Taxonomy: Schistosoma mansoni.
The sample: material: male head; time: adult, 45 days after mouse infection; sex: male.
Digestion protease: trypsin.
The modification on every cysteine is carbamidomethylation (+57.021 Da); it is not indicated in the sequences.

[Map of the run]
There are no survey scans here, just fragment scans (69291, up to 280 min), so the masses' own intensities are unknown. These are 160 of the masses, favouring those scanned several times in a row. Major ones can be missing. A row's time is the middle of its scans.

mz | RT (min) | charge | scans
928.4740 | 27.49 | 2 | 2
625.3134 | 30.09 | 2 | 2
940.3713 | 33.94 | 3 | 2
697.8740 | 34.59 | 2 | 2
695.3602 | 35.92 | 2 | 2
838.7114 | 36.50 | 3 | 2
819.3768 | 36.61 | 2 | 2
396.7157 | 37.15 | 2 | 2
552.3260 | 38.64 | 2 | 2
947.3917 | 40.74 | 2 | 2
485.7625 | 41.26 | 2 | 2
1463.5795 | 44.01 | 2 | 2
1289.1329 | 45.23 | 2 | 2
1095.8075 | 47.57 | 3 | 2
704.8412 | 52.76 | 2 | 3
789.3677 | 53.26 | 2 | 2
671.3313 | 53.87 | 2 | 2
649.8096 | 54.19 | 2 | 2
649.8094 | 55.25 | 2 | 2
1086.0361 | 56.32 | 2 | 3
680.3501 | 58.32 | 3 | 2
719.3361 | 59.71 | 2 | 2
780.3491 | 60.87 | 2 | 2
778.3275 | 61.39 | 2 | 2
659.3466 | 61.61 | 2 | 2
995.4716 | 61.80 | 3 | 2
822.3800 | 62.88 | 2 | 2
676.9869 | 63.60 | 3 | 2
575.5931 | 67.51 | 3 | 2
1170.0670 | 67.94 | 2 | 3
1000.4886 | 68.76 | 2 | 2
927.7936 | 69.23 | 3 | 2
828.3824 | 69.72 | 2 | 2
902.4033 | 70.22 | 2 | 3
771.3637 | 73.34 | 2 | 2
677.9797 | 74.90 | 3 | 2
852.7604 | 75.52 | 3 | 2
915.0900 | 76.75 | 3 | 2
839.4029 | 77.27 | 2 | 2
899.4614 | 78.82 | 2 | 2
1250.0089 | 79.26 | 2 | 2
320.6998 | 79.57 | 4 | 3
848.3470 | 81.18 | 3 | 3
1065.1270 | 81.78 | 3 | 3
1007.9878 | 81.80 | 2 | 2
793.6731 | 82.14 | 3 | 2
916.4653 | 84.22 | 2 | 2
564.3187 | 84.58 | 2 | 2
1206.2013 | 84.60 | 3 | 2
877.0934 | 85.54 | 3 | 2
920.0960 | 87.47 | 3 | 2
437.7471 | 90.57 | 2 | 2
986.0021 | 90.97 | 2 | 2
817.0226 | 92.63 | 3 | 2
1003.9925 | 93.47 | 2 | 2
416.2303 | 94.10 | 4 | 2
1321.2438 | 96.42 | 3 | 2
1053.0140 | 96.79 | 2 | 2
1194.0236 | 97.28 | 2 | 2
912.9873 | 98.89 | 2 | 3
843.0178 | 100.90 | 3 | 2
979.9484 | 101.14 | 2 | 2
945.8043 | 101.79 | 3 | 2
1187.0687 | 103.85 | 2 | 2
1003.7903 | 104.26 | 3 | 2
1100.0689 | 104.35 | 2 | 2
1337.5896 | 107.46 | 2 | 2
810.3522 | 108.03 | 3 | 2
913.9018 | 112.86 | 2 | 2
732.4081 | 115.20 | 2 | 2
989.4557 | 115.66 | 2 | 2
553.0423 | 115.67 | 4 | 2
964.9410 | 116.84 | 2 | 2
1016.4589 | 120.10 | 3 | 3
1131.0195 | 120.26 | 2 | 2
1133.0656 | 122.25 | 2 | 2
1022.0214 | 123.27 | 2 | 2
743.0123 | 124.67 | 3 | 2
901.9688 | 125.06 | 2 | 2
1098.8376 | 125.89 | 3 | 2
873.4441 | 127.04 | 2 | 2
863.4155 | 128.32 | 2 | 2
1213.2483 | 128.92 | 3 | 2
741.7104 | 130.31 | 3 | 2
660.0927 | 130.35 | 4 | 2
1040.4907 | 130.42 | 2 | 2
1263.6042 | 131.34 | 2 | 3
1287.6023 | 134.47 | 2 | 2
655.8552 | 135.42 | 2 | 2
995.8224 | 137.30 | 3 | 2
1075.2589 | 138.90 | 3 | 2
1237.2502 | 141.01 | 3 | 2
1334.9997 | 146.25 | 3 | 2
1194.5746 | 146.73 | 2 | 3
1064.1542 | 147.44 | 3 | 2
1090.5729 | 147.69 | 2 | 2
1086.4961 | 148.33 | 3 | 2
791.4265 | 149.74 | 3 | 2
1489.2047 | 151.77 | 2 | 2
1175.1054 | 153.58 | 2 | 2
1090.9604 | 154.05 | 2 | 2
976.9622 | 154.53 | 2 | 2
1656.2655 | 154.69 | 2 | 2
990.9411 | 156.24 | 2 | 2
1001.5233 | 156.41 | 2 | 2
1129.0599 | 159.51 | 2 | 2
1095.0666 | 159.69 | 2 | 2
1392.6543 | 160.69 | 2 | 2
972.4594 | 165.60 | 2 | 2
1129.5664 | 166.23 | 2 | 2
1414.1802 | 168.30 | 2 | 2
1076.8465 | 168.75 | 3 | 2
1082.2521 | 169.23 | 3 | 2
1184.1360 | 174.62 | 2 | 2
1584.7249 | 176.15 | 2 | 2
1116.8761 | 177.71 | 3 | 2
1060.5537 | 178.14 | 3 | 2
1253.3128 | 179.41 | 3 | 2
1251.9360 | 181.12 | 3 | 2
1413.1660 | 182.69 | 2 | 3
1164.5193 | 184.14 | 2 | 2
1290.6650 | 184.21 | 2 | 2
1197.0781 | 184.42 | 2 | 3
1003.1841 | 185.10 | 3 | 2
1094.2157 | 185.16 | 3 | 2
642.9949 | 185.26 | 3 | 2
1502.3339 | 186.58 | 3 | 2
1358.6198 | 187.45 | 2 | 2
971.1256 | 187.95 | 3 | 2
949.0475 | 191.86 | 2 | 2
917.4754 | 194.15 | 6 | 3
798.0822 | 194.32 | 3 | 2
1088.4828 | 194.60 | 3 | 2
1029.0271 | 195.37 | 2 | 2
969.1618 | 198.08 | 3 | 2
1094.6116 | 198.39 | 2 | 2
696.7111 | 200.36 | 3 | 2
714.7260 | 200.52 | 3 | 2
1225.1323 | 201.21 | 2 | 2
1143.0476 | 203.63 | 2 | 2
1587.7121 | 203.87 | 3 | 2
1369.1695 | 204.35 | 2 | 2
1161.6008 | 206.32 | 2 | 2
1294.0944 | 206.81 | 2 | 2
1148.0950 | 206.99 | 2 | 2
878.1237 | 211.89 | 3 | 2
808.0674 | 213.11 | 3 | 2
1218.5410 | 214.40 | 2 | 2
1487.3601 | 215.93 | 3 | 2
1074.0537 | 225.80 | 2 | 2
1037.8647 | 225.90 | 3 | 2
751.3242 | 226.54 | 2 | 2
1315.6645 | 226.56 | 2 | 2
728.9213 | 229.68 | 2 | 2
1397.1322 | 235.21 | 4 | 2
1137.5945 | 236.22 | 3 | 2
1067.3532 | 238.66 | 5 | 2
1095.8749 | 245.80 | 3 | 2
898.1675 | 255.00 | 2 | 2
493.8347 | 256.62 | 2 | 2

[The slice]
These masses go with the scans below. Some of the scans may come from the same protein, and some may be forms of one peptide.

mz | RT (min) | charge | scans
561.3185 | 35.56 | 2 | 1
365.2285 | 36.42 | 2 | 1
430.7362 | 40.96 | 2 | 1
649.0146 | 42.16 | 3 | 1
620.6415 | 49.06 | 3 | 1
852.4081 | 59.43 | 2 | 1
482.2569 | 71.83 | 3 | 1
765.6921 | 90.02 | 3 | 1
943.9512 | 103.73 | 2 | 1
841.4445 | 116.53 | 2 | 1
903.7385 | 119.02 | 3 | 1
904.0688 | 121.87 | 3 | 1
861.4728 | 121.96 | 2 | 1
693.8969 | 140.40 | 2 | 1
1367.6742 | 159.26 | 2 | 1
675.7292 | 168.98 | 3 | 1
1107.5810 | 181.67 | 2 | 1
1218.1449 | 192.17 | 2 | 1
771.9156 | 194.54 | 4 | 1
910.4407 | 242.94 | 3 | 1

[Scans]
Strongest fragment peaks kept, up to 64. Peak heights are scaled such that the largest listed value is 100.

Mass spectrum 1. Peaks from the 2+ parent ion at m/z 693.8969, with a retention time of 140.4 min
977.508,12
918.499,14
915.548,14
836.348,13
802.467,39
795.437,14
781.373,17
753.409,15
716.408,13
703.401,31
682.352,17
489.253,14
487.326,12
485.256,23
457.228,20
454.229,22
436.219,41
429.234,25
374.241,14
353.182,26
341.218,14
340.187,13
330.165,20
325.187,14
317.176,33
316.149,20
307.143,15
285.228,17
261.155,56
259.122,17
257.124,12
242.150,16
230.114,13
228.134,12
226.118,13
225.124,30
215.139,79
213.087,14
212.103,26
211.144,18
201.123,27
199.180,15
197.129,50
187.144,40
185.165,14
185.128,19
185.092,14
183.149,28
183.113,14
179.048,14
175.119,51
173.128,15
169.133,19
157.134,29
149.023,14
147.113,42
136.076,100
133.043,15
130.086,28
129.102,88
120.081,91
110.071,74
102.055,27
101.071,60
Fragment assignments:
101.071 immonium Q
102.055 a1
129.102 y1-H2O
130.086 y1-NH3
147.113 y1
215.139 a2
225.124 b2-H2O
261.155 y2
316.149 int VTD
330.165 int TDL
341.218 int LIN
353.182 b3-H2O
374.241 y3
429.234 int IVTD
454.229 b4-H2O
487.326 y4
703.401 y6
802.467 y7
915.548 y8
Rank 1: ELQTIVTDLINK
Assignment confidence: very high
Lower-ranked matches: none in contention
Source protein: Alpha-1,3/1,6-mannosyltransferase ALG2 (G4VG79)

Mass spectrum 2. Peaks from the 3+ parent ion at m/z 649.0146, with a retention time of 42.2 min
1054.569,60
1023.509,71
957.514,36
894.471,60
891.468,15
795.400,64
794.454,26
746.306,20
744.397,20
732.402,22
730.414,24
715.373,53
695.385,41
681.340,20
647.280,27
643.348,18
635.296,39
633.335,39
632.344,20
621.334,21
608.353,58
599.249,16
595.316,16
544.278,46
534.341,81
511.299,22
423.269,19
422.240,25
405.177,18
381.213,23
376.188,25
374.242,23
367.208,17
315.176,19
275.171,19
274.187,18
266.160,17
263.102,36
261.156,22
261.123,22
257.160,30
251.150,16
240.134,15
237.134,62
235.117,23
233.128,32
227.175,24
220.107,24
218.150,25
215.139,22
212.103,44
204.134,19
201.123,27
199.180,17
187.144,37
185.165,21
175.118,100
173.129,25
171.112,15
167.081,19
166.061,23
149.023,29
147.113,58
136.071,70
Fragment assignments:
147.113 y1
237.134 b2
261.156 y2
374.242 y3
511.299 y4
544.278 int PYVSP
608.353 y5
681.340 int PYVSPH
695.385 y6
794.454 y7
891.468 b8
957.514 y8
1054.569 y9
Rank 1: VHKPNVSEPYVSPHLNK
Assignment confidence: very high
Lower-ranked matches: none in contention
Source protein: long-chain-fatty-acid--CoA ligase (A0A3Q0KV18)

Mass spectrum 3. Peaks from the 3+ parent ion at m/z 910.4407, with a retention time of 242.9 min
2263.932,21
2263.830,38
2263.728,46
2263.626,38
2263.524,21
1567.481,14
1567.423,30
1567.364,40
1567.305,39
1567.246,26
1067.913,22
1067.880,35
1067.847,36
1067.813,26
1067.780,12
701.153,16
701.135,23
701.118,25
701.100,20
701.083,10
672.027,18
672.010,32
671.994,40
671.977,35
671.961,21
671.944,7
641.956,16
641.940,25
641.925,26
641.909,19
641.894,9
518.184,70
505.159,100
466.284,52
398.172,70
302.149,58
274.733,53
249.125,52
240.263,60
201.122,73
Fragment assignments: none made
Rank 1: no confident match

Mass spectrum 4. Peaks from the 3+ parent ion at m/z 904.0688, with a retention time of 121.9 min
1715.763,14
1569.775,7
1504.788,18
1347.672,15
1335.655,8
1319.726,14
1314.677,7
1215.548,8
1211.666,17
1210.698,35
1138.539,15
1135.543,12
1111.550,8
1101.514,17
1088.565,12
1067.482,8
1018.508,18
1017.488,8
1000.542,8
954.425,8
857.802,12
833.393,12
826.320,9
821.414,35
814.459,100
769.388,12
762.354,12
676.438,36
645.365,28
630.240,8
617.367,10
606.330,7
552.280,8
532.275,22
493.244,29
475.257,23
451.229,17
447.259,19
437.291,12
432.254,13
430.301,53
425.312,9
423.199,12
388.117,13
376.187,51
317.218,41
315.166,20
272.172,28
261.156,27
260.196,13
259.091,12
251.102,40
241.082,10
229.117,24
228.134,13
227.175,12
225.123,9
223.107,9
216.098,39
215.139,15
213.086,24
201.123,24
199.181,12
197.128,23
Fragment assignments:
432.254 y4
1715.763 y15
Rank 1: FAN(deam)ATSISSDAFFDRNDSESDGLSR
Assignment confidence: very low
Lower-ranked matches: FANATSISSDAFFDRNDSESDGLSR as its M+1 isotope - very low; FANATSISSDAFFDRN(deam)DSESDGLSR - very low
Source protein: Putative arf gtpase-activating protein (A0A3Q0KTV1), if the peptide is right

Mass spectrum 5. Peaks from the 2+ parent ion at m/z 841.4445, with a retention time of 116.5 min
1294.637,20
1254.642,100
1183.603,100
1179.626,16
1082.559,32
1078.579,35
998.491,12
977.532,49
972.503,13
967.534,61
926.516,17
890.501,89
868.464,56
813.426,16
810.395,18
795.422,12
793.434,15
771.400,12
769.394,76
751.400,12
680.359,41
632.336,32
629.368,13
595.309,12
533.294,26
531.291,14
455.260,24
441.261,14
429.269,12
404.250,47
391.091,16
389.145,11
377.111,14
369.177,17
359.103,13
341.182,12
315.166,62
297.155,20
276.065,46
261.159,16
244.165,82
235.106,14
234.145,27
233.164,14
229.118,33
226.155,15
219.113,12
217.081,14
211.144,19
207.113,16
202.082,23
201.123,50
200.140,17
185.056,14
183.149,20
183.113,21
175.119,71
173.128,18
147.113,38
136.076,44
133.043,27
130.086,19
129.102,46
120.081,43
Fragment assignments:
173.128 a2
175.119 y1
183.113 b2-H2O
201.123 b2
297.155 b3-H2O
315.166 b3
531.291 y4
632.336 y5
769.394 y6
868.464 y7
967.534 y8
1082.559 y9
1183.603 y10
1254.642 y11
Rank 1: LSNLATDVVHTLQDR
Assignment confidence: very high
Lower-ranked matches: none in contention
Source protein: Putative arf gtpase-activating protein (A0A3Q0KTV1)
Further peaks fit a co-eluting peptide: IDCDTTSPLFEGLSK, 2+, precursor 841.90. Ions: y1 147.113, b2 229.118, y2 234.145, y4 404.250, y5 533.294, y6 680.359, y8 890.501, y9 977.532, y10 1078.579, y11 1179.626

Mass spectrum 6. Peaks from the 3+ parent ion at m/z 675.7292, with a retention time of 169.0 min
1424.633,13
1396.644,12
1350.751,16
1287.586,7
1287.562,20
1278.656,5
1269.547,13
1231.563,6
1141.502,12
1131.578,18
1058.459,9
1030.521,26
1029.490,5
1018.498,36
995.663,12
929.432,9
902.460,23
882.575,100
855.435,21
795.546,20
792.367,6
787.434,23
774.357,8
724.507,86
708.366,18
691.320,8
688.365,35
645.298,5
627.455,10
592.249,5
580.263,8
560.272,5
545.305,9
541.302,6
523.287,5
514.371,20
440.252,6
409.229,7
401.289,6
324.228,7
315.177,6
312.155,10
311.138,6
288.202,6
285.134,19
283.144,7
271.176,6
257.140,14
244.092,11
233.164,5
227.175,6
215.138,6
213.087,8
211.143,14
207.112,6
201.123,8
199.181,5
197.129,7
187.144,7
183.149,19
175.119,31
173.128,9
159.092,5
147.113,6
Fragment assignments:
173.128 int VT-CO
175.119 y1
183.149 int PI-CO
199.181 int II-CO
201.123 int VT
211.143 int PI
213.087 int PD
227.175 int II
244.092 int DQ
271.176 y2-NH3
288.202 y2
312.155 int PDV
324.228 int PII
401.289 y3
440.252 b4
514.371 y4
523.287 b5-H2O
541.302 b5
560.272 int PDVTF
627.455 y5
688.365 b6
724.507 y6
787.434 b7
795.546 y7
882.575 y8
902.460 b8
995.663 y9
1030.521 b9
Rank 1: KPDVTFVDQISAPIILLR
Assignment confidence: very high
Lower-ranked matches: none in contention
Source protein: Alpha-1,3/1,6-mannosyltransferase ALG2 (G4VG79)

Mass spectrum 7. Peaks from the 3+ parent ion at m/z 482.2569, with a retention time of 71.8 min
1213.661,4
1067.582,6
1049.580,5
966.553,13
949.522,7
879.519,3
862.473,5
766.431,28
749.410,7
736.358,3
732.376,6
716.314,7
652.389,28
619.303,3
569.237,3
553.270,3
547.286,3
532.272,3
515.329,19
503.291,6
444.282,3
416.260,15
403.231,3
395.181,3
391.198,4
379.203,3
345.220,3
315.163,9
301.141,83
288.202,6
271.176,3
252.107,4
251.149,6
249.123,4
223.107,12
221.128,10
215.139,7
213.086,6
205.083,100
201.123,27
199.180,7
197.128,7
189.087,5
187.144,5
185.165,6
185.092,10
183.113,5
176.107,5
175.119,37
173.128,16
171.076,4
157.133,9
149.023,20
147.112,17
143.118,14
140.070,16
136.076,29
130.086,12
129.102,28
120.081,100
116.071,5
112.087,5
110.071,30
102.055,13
Fragment assignments:
102.055 a1
110.071 immonium H
112.087 immonium R-NH3
120.081 immonium F
175.119 y1
213.086 b2-H2O
271.176 y2-NH3
288.202 y2
315.163 int SLN
416.260 y3
515.329 y4
652.389 y5
749.410 y6-NH3
766.431 y6
879.519 y7
949.522 y8-NH3
966.553 y8
1049.580 y9-H2O
Rank 1: ETFTSLNHVQLR
Assignment confidence: very high
Lower-ranked matches: none in contention
Source protein: Alpha-1,3/1,6-mannosyltransferase ALG2 (G4VG79)

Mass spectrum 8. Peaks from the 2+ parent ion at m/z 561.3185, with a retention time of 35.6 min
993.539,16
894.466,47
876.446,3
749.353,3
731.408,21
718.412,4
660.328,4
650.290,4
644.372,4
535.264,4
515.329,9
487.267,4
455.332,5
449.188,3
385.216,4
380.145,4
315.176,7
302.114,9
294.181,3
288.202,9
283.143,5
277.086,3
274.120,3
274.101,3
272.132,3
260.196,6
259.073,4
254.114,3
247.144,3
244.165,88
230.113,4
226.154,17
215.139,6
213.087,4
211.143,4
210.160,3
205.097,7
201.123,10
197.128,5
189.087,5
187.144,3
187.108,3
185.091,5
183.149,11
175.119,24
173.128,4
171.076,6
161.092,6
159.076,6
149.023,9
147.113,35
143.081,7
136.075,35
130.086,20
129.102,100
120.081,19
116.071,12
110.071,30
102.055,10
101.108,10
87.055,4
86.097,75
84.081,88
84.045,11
Fragment assignments:
84.045 immonium E-H2O
84.081 immonium K-NH3
86.097 immonium L/I
87.055 immonium N
101.108 a1
102.055 immonium E
136.075 immonium Y
175.119 y1
210.160 b2-H2O
211.143 b2-NH3
272.132 y2-NH3
380.145 int YSE
385.216 y3-NH3
515.329 y4
644.372 y5
731.408 y6
894.466 y7
993.539 y8
Rank 1: KVYSEIINR
Assignment confidence: very high
Lower-ranked matches: none in contention
Source protein: long-chain-fatty-acid--CoA ligase (A0A3Q0KV18)

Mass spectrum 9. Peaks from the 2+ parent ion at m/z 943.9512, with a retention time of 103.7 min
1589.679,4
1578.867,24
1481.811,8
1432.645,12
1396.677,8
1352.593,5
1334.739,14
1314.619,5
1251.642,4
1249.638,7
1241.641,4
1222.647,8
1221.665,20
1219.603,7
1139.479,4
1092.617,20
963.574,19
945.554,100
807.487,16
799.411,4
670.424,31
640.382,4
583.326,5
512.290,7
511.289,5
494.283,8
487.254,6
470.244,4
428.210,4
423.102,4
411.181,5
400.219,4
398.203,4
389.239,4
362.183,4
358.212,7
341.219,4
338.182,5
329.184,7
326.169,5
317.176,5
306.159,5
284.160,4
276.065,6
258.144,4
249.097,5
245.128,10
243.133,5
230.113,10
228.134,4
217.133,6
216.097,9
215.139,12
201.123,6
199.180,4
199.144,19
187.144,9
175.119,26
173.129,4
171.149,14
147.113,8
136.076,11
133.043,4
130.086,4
Fragment assignments:
130.086 y1-NH3
133.043 immonium C(cam)
147.113 y1
171.149 a2
199.144 b2
258.144 y2-H2O
389.239 y3
799.411 y6
1589.679 y13
Rank 1: VVVCDSGEEICHILEK
Assignment confidence: high
Lower-ranked matches: none in contention
Source protein: long-chain-fatty-acid--CoA ligase (A0A3Q0KV18)

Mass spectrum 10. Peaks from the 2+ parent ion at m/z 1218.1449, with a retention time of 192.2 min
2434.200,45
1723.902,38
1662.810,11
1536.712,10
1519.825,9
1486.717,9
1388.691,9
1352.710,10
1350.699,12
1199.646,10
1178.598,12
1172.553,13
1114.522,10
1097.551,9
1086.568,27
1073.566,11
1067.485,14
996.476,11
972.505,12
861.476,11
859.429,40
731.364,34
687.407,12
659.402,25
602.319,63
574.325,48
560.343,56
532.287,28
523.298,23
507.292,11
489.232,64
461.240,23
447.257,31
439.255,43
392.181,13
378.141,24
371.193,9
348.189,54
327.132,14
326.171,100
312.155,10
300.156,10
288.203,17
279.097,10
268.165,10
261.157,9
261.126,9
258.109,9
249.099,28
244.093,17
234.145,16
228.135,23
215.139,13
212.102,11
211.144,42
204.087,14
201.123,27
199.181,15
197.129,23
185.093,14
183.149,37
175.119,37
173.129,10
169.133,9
Fragment assignments:
183.149 a2
211.144 b2
234.145 y2
300.156 int ADI
326.171 int PID
348.189 y3
371.193 int IEQ
392.181 int IDY
439.255 b4
447.257 y4
489.232 int PIDY
560.343 y5
574.325 a5
602.319 b5
659.402 y6
731.364 int PIDYIE
972.505 b8
1350.699 y13
Rank 1: LPIDYIEQLSTGM(ox)ADIVLVNSK
Assignment confidence: high
Lower-ranked matches: none in contention
Source protein: Alpha-1,3/1,6-mannosyltransferase ALG2 (G4VG79)

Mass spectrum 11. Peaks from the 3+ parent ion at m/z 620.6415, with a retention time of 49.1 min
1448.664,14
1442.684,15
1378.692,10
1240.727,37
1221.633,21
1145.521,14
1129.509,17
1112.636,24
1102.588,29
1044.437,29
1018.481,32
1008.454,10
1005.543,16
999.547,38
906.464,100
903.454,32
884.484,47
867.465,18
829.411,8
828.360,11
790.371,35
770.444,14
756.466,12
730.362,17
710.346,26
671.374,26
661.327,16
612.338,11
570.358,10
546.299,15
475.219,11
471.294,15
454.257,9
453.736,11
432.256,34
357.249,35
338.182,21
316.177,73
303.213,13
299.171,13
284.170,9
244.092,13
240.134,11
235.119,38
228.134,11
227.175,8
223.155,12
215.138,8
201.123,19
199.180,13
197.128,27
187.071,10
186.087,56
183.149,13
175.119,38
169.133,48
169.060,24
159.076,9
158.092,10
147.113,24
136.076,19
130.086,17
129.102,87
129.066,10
Fragment assignments:
158.092 a2
169.060 b2-NH3
175.119 y1
186.087 b2
299.171 b3
303.213 y2
432.256 y3
546.299 y4
661.327 y5
790.371 y6
829.411 y14-NH3++
903.454 y7
1018.481 y8
1129.509 y9-NH3
1448.664 y12
Rank 1: GQILSTNQDLEDNEKR
Assignment confidence: very high
Lower-ranked matches: none in contention
Source protein: Putative arf gtpase-activating protein (A0A3Q0KTV1)

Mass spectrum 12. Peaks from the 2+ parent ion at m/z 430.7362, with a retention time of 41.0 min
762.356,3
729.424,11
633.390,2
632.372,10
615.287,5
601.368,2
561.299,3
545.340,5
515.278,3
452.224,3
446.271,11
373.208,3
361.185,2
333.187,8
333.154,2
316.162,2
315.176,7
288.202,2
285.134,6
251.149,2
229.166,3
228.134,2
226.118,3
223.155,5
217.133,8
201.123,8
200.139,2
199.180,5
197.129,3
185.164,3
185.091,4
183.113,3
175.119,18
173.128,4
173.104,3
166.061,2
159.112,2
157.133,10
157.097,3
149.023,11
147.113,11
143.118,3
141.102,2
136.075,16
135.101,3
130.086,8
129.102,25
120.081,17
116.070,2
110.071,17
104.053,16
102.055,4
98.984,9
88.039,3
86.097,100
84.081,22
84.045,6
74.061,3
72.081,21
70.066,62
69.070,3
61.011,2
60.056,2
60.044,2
Fragment assignments:
60.044 immonium S
70.066 immonium P
72.081 immonium V
74.061 immonium T
86.097 immonium L/I
104.053 immonium M
157.097 int PS-CO
175.119 y1
185.091 int PS
315.176 y3-H2O
316.162 y3-NH3
333.187 y3
446.271 y4
545.340 y5
632.372 y6
729.424 y7
Rank 1: MPSVIGTR
Assignment confidence: very high
Lower-ranked matches: none in contention
Source protein: Putative arf gtpase-activating protein (A0A3Q0KTV1)

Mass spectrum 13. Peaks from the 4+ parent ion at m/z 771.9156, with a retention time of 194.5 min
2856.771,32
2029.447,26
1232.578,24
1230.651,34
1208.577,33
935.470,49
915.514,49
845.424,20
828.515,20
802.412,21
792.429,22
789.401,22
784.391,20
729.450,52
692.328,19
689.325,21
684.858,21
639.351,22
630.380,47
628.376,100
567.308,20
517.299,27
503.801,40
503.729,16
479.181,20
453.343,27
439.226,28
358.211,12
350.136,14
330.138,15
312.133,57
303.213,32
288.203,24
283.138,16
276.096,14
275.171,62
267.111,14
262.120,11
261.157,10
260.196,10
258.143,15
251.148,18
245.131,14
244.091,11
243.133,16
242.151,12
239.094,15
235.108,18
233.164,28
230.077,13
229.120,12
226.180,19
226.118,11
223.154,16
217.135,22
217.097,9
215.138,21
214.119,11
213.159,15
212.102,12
Fragment assignments:
258.143 y3-NH3
275.171 y3
358.211 int LPF
439.226 b4
517.299 y5
630.380 y6
639.351 b6
729.450 y7
784.391 b7-H2O
802.412 b7
828.515 y8
1230.651 b11
Rank 1: LSTHLSYLPFAHIMEQVNSSVVILEGAK as its M+1 isotope
Assignment confidence: moderate
Lower-ranked matches: LSTHLSYLPFAHIMEQ(deam)VNSSVVILEGAK - very low
Source protein: long-chain-fatty-acid--CoA ligase (A0A3Q0KV18)

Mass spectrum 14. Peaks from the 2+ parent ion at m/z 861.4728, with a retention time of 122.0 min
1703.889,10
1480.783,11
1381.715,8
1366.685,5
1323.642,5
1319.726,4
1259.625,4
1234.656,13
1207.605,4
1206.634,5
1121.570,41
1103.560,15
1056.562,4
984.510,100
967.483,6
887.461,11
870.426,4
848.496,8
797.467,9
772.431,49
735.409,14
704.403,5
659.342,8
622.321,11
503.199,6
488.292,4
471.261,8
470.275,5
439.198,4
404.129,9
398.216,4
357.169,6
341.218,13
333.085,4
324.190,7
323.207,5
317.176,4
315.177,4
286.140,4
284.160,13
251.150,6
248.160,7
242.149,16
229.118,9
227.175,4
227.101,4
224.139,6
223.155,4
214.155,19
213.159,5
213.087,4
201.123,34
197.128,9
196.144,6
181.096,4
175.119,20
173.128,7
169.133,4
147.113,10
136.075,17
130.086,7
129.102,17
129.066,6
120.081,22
Fragment assignments:
120.081 immonium F
129.066 int GA
175.119 y1
201.123 int DL-CO
213.087 int PD
213.159 int IV
214.155 a2
223.155 int LH-CO
224.139 b2-H2O
229.118 int DL
242.149 b2
251.150 int LH
286.140 int DLG
323.207 b3-H2O
324.190 b3-NH3
341.218 b3
398.216 int FLH
470.275 b4-H2O
471.261 b4-NH3
488.292 b4
659.342 y7
772.431 y8
870.426 y9-NH3
887.461 y9
967.483 y10-NH3
984.510 y10
1103.560 y11-H2O
1121.570 y11
1234.656 y12
1381.715 y13
1480.783 y14
Rank 1: QIVFLHPDLGIGGAER
Assignment confidence: very high
Lower-ranked matches: none in contention
Source protein: Alpha-1,3/1,6-mannosyltransferase ALG2 (G4VG79)

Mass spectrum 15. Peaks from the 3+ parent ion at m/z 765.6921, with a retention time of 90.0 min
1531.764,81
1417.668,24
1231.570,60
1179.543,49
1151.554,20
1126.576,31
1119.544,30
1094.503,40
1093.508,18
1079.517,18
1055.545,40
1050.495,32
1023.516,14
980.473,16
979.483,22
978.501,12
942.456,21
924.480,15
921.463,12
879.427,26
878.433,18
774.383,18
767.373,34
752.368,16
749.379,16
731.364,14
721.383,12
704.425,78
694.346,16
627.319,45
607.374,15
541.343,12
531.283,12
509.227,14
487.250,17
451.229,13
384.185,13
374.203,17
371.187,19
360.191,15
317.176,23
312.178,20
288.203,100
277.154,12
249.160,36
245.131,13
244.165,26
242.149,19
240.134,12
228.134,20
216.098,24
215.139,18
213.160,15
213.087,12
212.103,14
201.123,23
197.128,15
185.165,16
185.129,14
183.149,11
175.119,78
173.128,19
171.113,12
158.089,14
Fragment assignments:
175.119 y1
288.203 y2
487.250 y4-NH3
627.319 b6
731.364 y7-H2O
749.379 y7
774.383 b7
878.433 y8
921.463 b8
979.483 y9
1050.495 b9
1151.554 a10
1179.543 b10
1417.668 b12
Rank 1: RGQVADFFEEHTESGTTDIR
Assignment confidence: very high
Lower-ranked matches: none in contention
Source protein: Putative arf gtpase-activating protein (A0A3Q0KTV1)

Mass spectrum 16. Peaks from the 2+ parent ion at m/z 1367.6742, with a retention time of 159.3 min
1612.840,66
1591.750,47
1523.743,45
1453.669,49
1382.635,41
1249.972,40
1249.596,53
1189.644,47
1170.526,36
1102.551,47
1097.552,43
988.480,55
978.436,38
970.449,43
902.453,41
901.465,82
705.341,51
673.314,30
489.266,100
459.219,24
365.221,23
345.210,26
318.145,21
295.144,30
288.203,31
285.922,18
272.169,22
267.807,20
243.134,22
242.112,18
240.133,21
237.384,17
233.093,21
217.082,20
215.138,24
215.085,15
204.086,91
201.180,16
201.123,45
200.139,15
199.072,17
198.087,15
Fragment assignments:
215.085 b2-H2O
233.093 b2
242.112 int SGP
345.210 y3
489.266 y5
705.341 y7
901.465 y9
988.480 y10
1102.551 y11
1249.596 y12
1591.750 y15
Rank 1: MTLEQSVGPTVDNLFNSPVSESGPTK
Assignment confidence: high
Lower-ranked matches: none in contention
Source protein: Putative arf gtpase-activating protein (A0A3Q0KTV1)

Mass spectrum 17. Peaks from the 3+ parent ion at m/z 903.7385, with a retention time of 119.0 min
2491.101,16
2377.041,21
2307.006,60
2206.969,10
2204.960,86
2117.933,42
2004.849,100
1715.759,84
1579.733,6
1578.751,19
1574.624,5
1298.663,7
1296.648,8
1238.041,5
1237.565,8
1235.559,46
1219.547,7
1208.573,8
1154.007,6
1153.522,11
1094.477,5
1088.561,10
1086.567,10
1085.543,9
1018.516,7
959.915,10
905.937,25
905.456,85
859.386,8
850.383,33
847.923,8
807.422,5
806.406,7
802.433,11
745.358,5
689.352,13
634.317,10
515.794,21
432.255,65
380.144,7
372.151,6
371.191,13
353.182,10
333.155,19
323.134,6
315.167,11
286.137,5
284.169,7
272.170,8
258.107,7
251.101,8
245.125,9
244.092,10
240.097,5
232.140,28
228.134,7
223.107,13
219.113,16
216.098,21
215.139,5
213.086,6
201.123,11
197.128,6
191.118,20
Fragment assignments:
191.118 a2
201.123 int SI
219.113 b2
245.125 y2-NH3
286.137 int DGL
333.155 b3
432.255 y4
634.317 y6
850.383 y8
1094.477 y20-NH3++
1153.522 y21++
1235.559 y11
1715.759 y15
2004.849 y18
2117.933 y19
2204.960 y20
2377.041 y22
2491.101 y23
Rank 1: FANATSISSDAFFDRNDSESDGLSR
Assignment confidence: high
Lower-ranked matches: none in contention
Source protein: Putative arf gtpase-activating protein (A0A3Q0KTV1)

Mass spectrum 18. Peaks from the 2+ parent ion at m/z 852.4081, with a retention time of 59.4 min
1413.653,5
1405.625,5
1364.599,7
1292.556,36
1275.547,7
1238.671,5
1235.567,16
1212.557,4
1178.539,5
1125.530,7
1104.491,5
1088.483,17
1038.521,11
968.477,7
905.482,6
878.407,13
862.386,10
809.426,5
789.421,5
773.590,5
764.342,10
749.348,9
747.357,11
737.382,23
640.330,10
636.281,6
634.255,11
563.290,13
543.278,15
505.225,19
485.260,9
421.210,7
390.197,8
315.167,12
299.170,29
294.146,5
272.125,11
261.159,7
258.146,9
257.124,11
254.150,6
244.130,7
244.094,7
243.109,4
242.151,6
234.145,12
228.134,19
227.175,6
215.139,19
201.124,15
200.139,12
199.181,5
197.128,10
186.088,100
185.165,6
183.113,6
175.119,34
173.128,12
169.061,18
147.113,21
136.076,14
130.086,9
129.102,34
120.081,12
Against scan 11, the neutral mass is about 156.10 Da lighter. The peaks in common include scan 11's b2 and b3. Shifted by that mass: scan 11's y2 to 147.113 (y1 here), y4 to 390.197 (y3 here), y5 to 505.225 (y4 here), y7 to 747.357 (y6 here), y8 to 862.386 (y7 here).
Fragment assignments:
129.102 y1-H2O
130.086 y1-NH3
147.113 y1
169.061 b2-NH3
186.088 b2
258.146 y2-H2O
299.170 b3
390.197 y3
505.225 y4
747.357 y6
862.386 y7
1104.491 y9
1275.547 y11-NH3
1292.556 y11
1405.625 y12
Rank 1: GQILSTNQDLEDNEK
Assignment confidence: very high
Lower-ranked matches: none in contention
Source protein: Putative arf gtpase-activating protein (A0A3Q0KTV1)

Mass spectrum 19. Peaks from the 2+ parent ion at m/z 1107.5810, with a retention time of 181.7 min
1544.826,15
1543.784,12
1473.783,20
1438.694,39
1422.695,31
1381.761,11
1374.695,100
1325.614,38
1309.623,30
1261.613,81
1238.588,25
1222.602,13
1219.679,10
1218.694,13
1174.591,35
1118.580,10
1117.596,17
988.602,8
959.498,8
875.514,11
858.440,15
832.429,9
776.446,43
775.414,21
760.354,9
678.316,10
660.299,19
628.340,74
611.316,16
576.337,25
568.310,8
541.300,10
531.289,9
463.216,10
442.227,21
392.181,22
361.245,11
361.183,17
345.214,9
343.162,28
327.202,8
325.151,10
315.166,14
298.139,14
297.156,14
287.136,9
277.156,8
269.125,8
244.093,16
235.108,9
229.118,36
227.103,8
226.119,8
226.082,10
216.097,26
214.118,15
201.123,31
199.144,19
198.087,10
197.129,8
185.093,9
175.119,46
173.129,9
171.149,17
Fragment assignments:
171.149 a2
199.144 b2
361.245 y3
442.227 b4
541.300 b5
576.337 y5
776.446 y7
875.514 y8
988.602 y9
1218.694 y11
1381.761 y12
1438.694 b12
1544.826 y13
Rank 1: VVENVEYYTELVSLSQTLK
Assignment confidence: very high
Lower-ranked matches: none in contention
Source protein: Alpha-1,3/1,6-mannosyltransferase ALG2 (G4VG79)
Further peaks fit a co-eluting peptide: DLYANTVLSGGTTM(ox)FPGIADR, 2+, precursor 1108.03. Ions: y1 175.119, b2 229.118, y3 361.183, b3 392.181, b4 463.216, y5 531.289, y6 628.340, y7 775.414, y12 1238.588, y13 1325.614

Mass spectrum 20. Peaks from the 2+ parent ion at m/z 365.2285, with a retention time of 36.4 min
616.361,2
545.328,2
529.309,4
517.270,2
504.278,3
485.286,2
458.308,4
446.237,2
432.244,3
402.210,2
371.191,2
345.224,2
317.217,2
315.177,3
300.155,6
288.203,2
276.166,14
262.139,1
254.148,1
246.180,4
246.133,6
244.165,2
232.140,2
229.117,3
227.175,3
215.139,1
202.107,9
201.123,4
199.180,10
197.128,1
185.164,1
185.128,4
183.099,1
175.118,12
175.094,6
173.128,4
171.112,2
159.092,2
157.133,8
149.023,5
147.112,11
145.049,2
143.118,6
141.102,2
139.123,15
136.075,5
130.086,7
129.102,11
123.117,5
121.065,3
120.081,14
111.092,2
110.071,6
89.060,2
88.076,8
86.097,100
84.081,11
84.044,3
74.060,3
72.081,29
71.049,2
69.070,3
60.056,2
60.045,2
Fragment assignments:
72.081 immonium V
84.081 immonium K-NH3
86.097 immonium L/I
129.102 y1-H2O
130.086 y1-NH3
143.118 int AV-CO
147.112 y1
157.133 a2
171.112 int AV
185.128 b2
201.123 int ID-CO
229.117 int ID
246.180 y2
300.155 int AID
317.217 y3
371.191 int AIDA
432.244 y4
545.328 y5
616.361 y6
Rank 1: LAIDAVK
Assignment confidence: very high
Lower-ranked matches: none in contention
Source protein: Putative arf gtpase-activating protein (A0A3Q0KTV1)

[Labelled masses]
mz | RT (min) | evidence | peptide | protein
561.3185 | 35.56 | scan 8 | KVYSEIINR | long-chain-fatty-acid--CoA ligase (A0A3Q0KV18)
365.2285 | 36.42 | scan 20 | LAIDAVK | Putative arf gtpase-activating protein (A0A3Q0KTV1)
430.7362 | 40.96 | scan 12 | MPSVIGTR | Putative arf gtpase-activating protein (A0A3Q0KTV1)
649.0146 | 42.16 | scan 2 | VHKPNVSEPYVSPHLNK | long-chain-fatty-acid--CoA ligase (A0A3Q0KV18)
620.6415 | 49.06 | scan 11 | GQILSTNQDLEDNEKR | Putative arf gtpase-activating protein (A0A3Q0KTV1)
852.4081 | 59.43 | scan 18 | GQILSTNQDLEDNEK | Putative arf gtpase-activating protein (A0A3Q0KTV1)
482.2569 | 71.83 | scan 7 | ETFTSLNHVQLR | Alpha-1,3/1,6-mannosyltransferase ALG2 (G4VG79)
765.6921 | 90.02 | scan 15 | RGQVADFFEEHTESGTTDIR | Putative arf gtpase-activating protein (A0A3Q0KTV1)
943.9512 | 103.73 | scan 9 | VVVCDSGEEICHILEK | long-chain-fatty-acid--CoA ligase (A0A3Q0KV18)
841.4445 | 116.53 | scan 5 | LSNLATDVVHTLQDR | Putative arf gtpase-activating protein (A0A3Q0KTV1)
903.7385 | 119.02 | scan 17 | FANATSISSDAFFDRNDSESDGLSR | Putative arf gtpase-activating protein (A0A3Q0KTV1)
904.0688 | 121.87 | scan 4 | FAN(deam)ATSISSDAFFDRNDSESDGLSR (only a guess) | Putative arf gtpase-activating protein (A0A3Q0KTV1), if the peptide is right
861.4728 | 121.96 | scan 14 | QIVFLHPDLGIGGAER | Alpha-1,3/1,6-mannosyltransferase ALG2 (G4VG79)
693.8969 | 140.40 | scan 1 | ELQTIVTDLINK | Alpha-1,3/1,6-mannosyltransferase ALG2 (G4VG79)
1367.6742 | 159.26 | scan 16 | MTLEQSVGPTVDNLFNSPVSESGPTK | Putative arf gtpase-activating protein (A0A3Q0KTV1)
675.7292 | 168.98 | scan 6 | KPDVTFVDQISAPIILLR | Alpha-1,3/1,6-mannosyltransferase ALG2 (G4VG79)
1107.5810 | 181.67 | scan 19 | VVENVEYYTELVSLSQTLK | Alpha-1,3/1,6-mannosyltransferase ALG2 (G4VG79)
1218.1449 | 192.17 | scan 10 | LPIDYIEQLSTGM(ox)ADIVLVNSK | Alpha-1,3/1,6-mannosyltransferase ALG2 (G4VG79)
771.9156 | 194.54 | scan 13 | LSTHLSYLPFAHIMEQVNSSVVILEGAK as its M+1 isotope (uncertain) | long-chain-fatty-acid--CoA ligase (A0A3Q0KV18)
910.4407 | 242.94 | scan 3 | unknown | -

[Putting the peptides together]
- Scans 1, 6, 7, 10, 14 and 19: 6 peptides of Alpha-1,3/1,6-mannosyltransferase ALG2 (G4VG79). These scans cover residues 4-19, 95-112, 143-164, 172-183, 282-300 and 419-430 of its 433 residues.
- Scans 2, 8, 9 and 13: 4 peptides of long-chain-fatty-acid--CoA ligase (A0A3Q0KV18). These scans cover residues 18-34, 171-186, 283-310 and 658-666 of its 678 residues.
- Scans 5, 11, 12, 15, 16, 17, 18 and 20: 8 peptides of Putative arf gtpase-activating protein (A0A3Q0KTV1). These scans cover residues 122-128, 145-164, 175-208, 247-262, 447-471 and 516-530 of its 532 residues. Scan 4 may belong here too.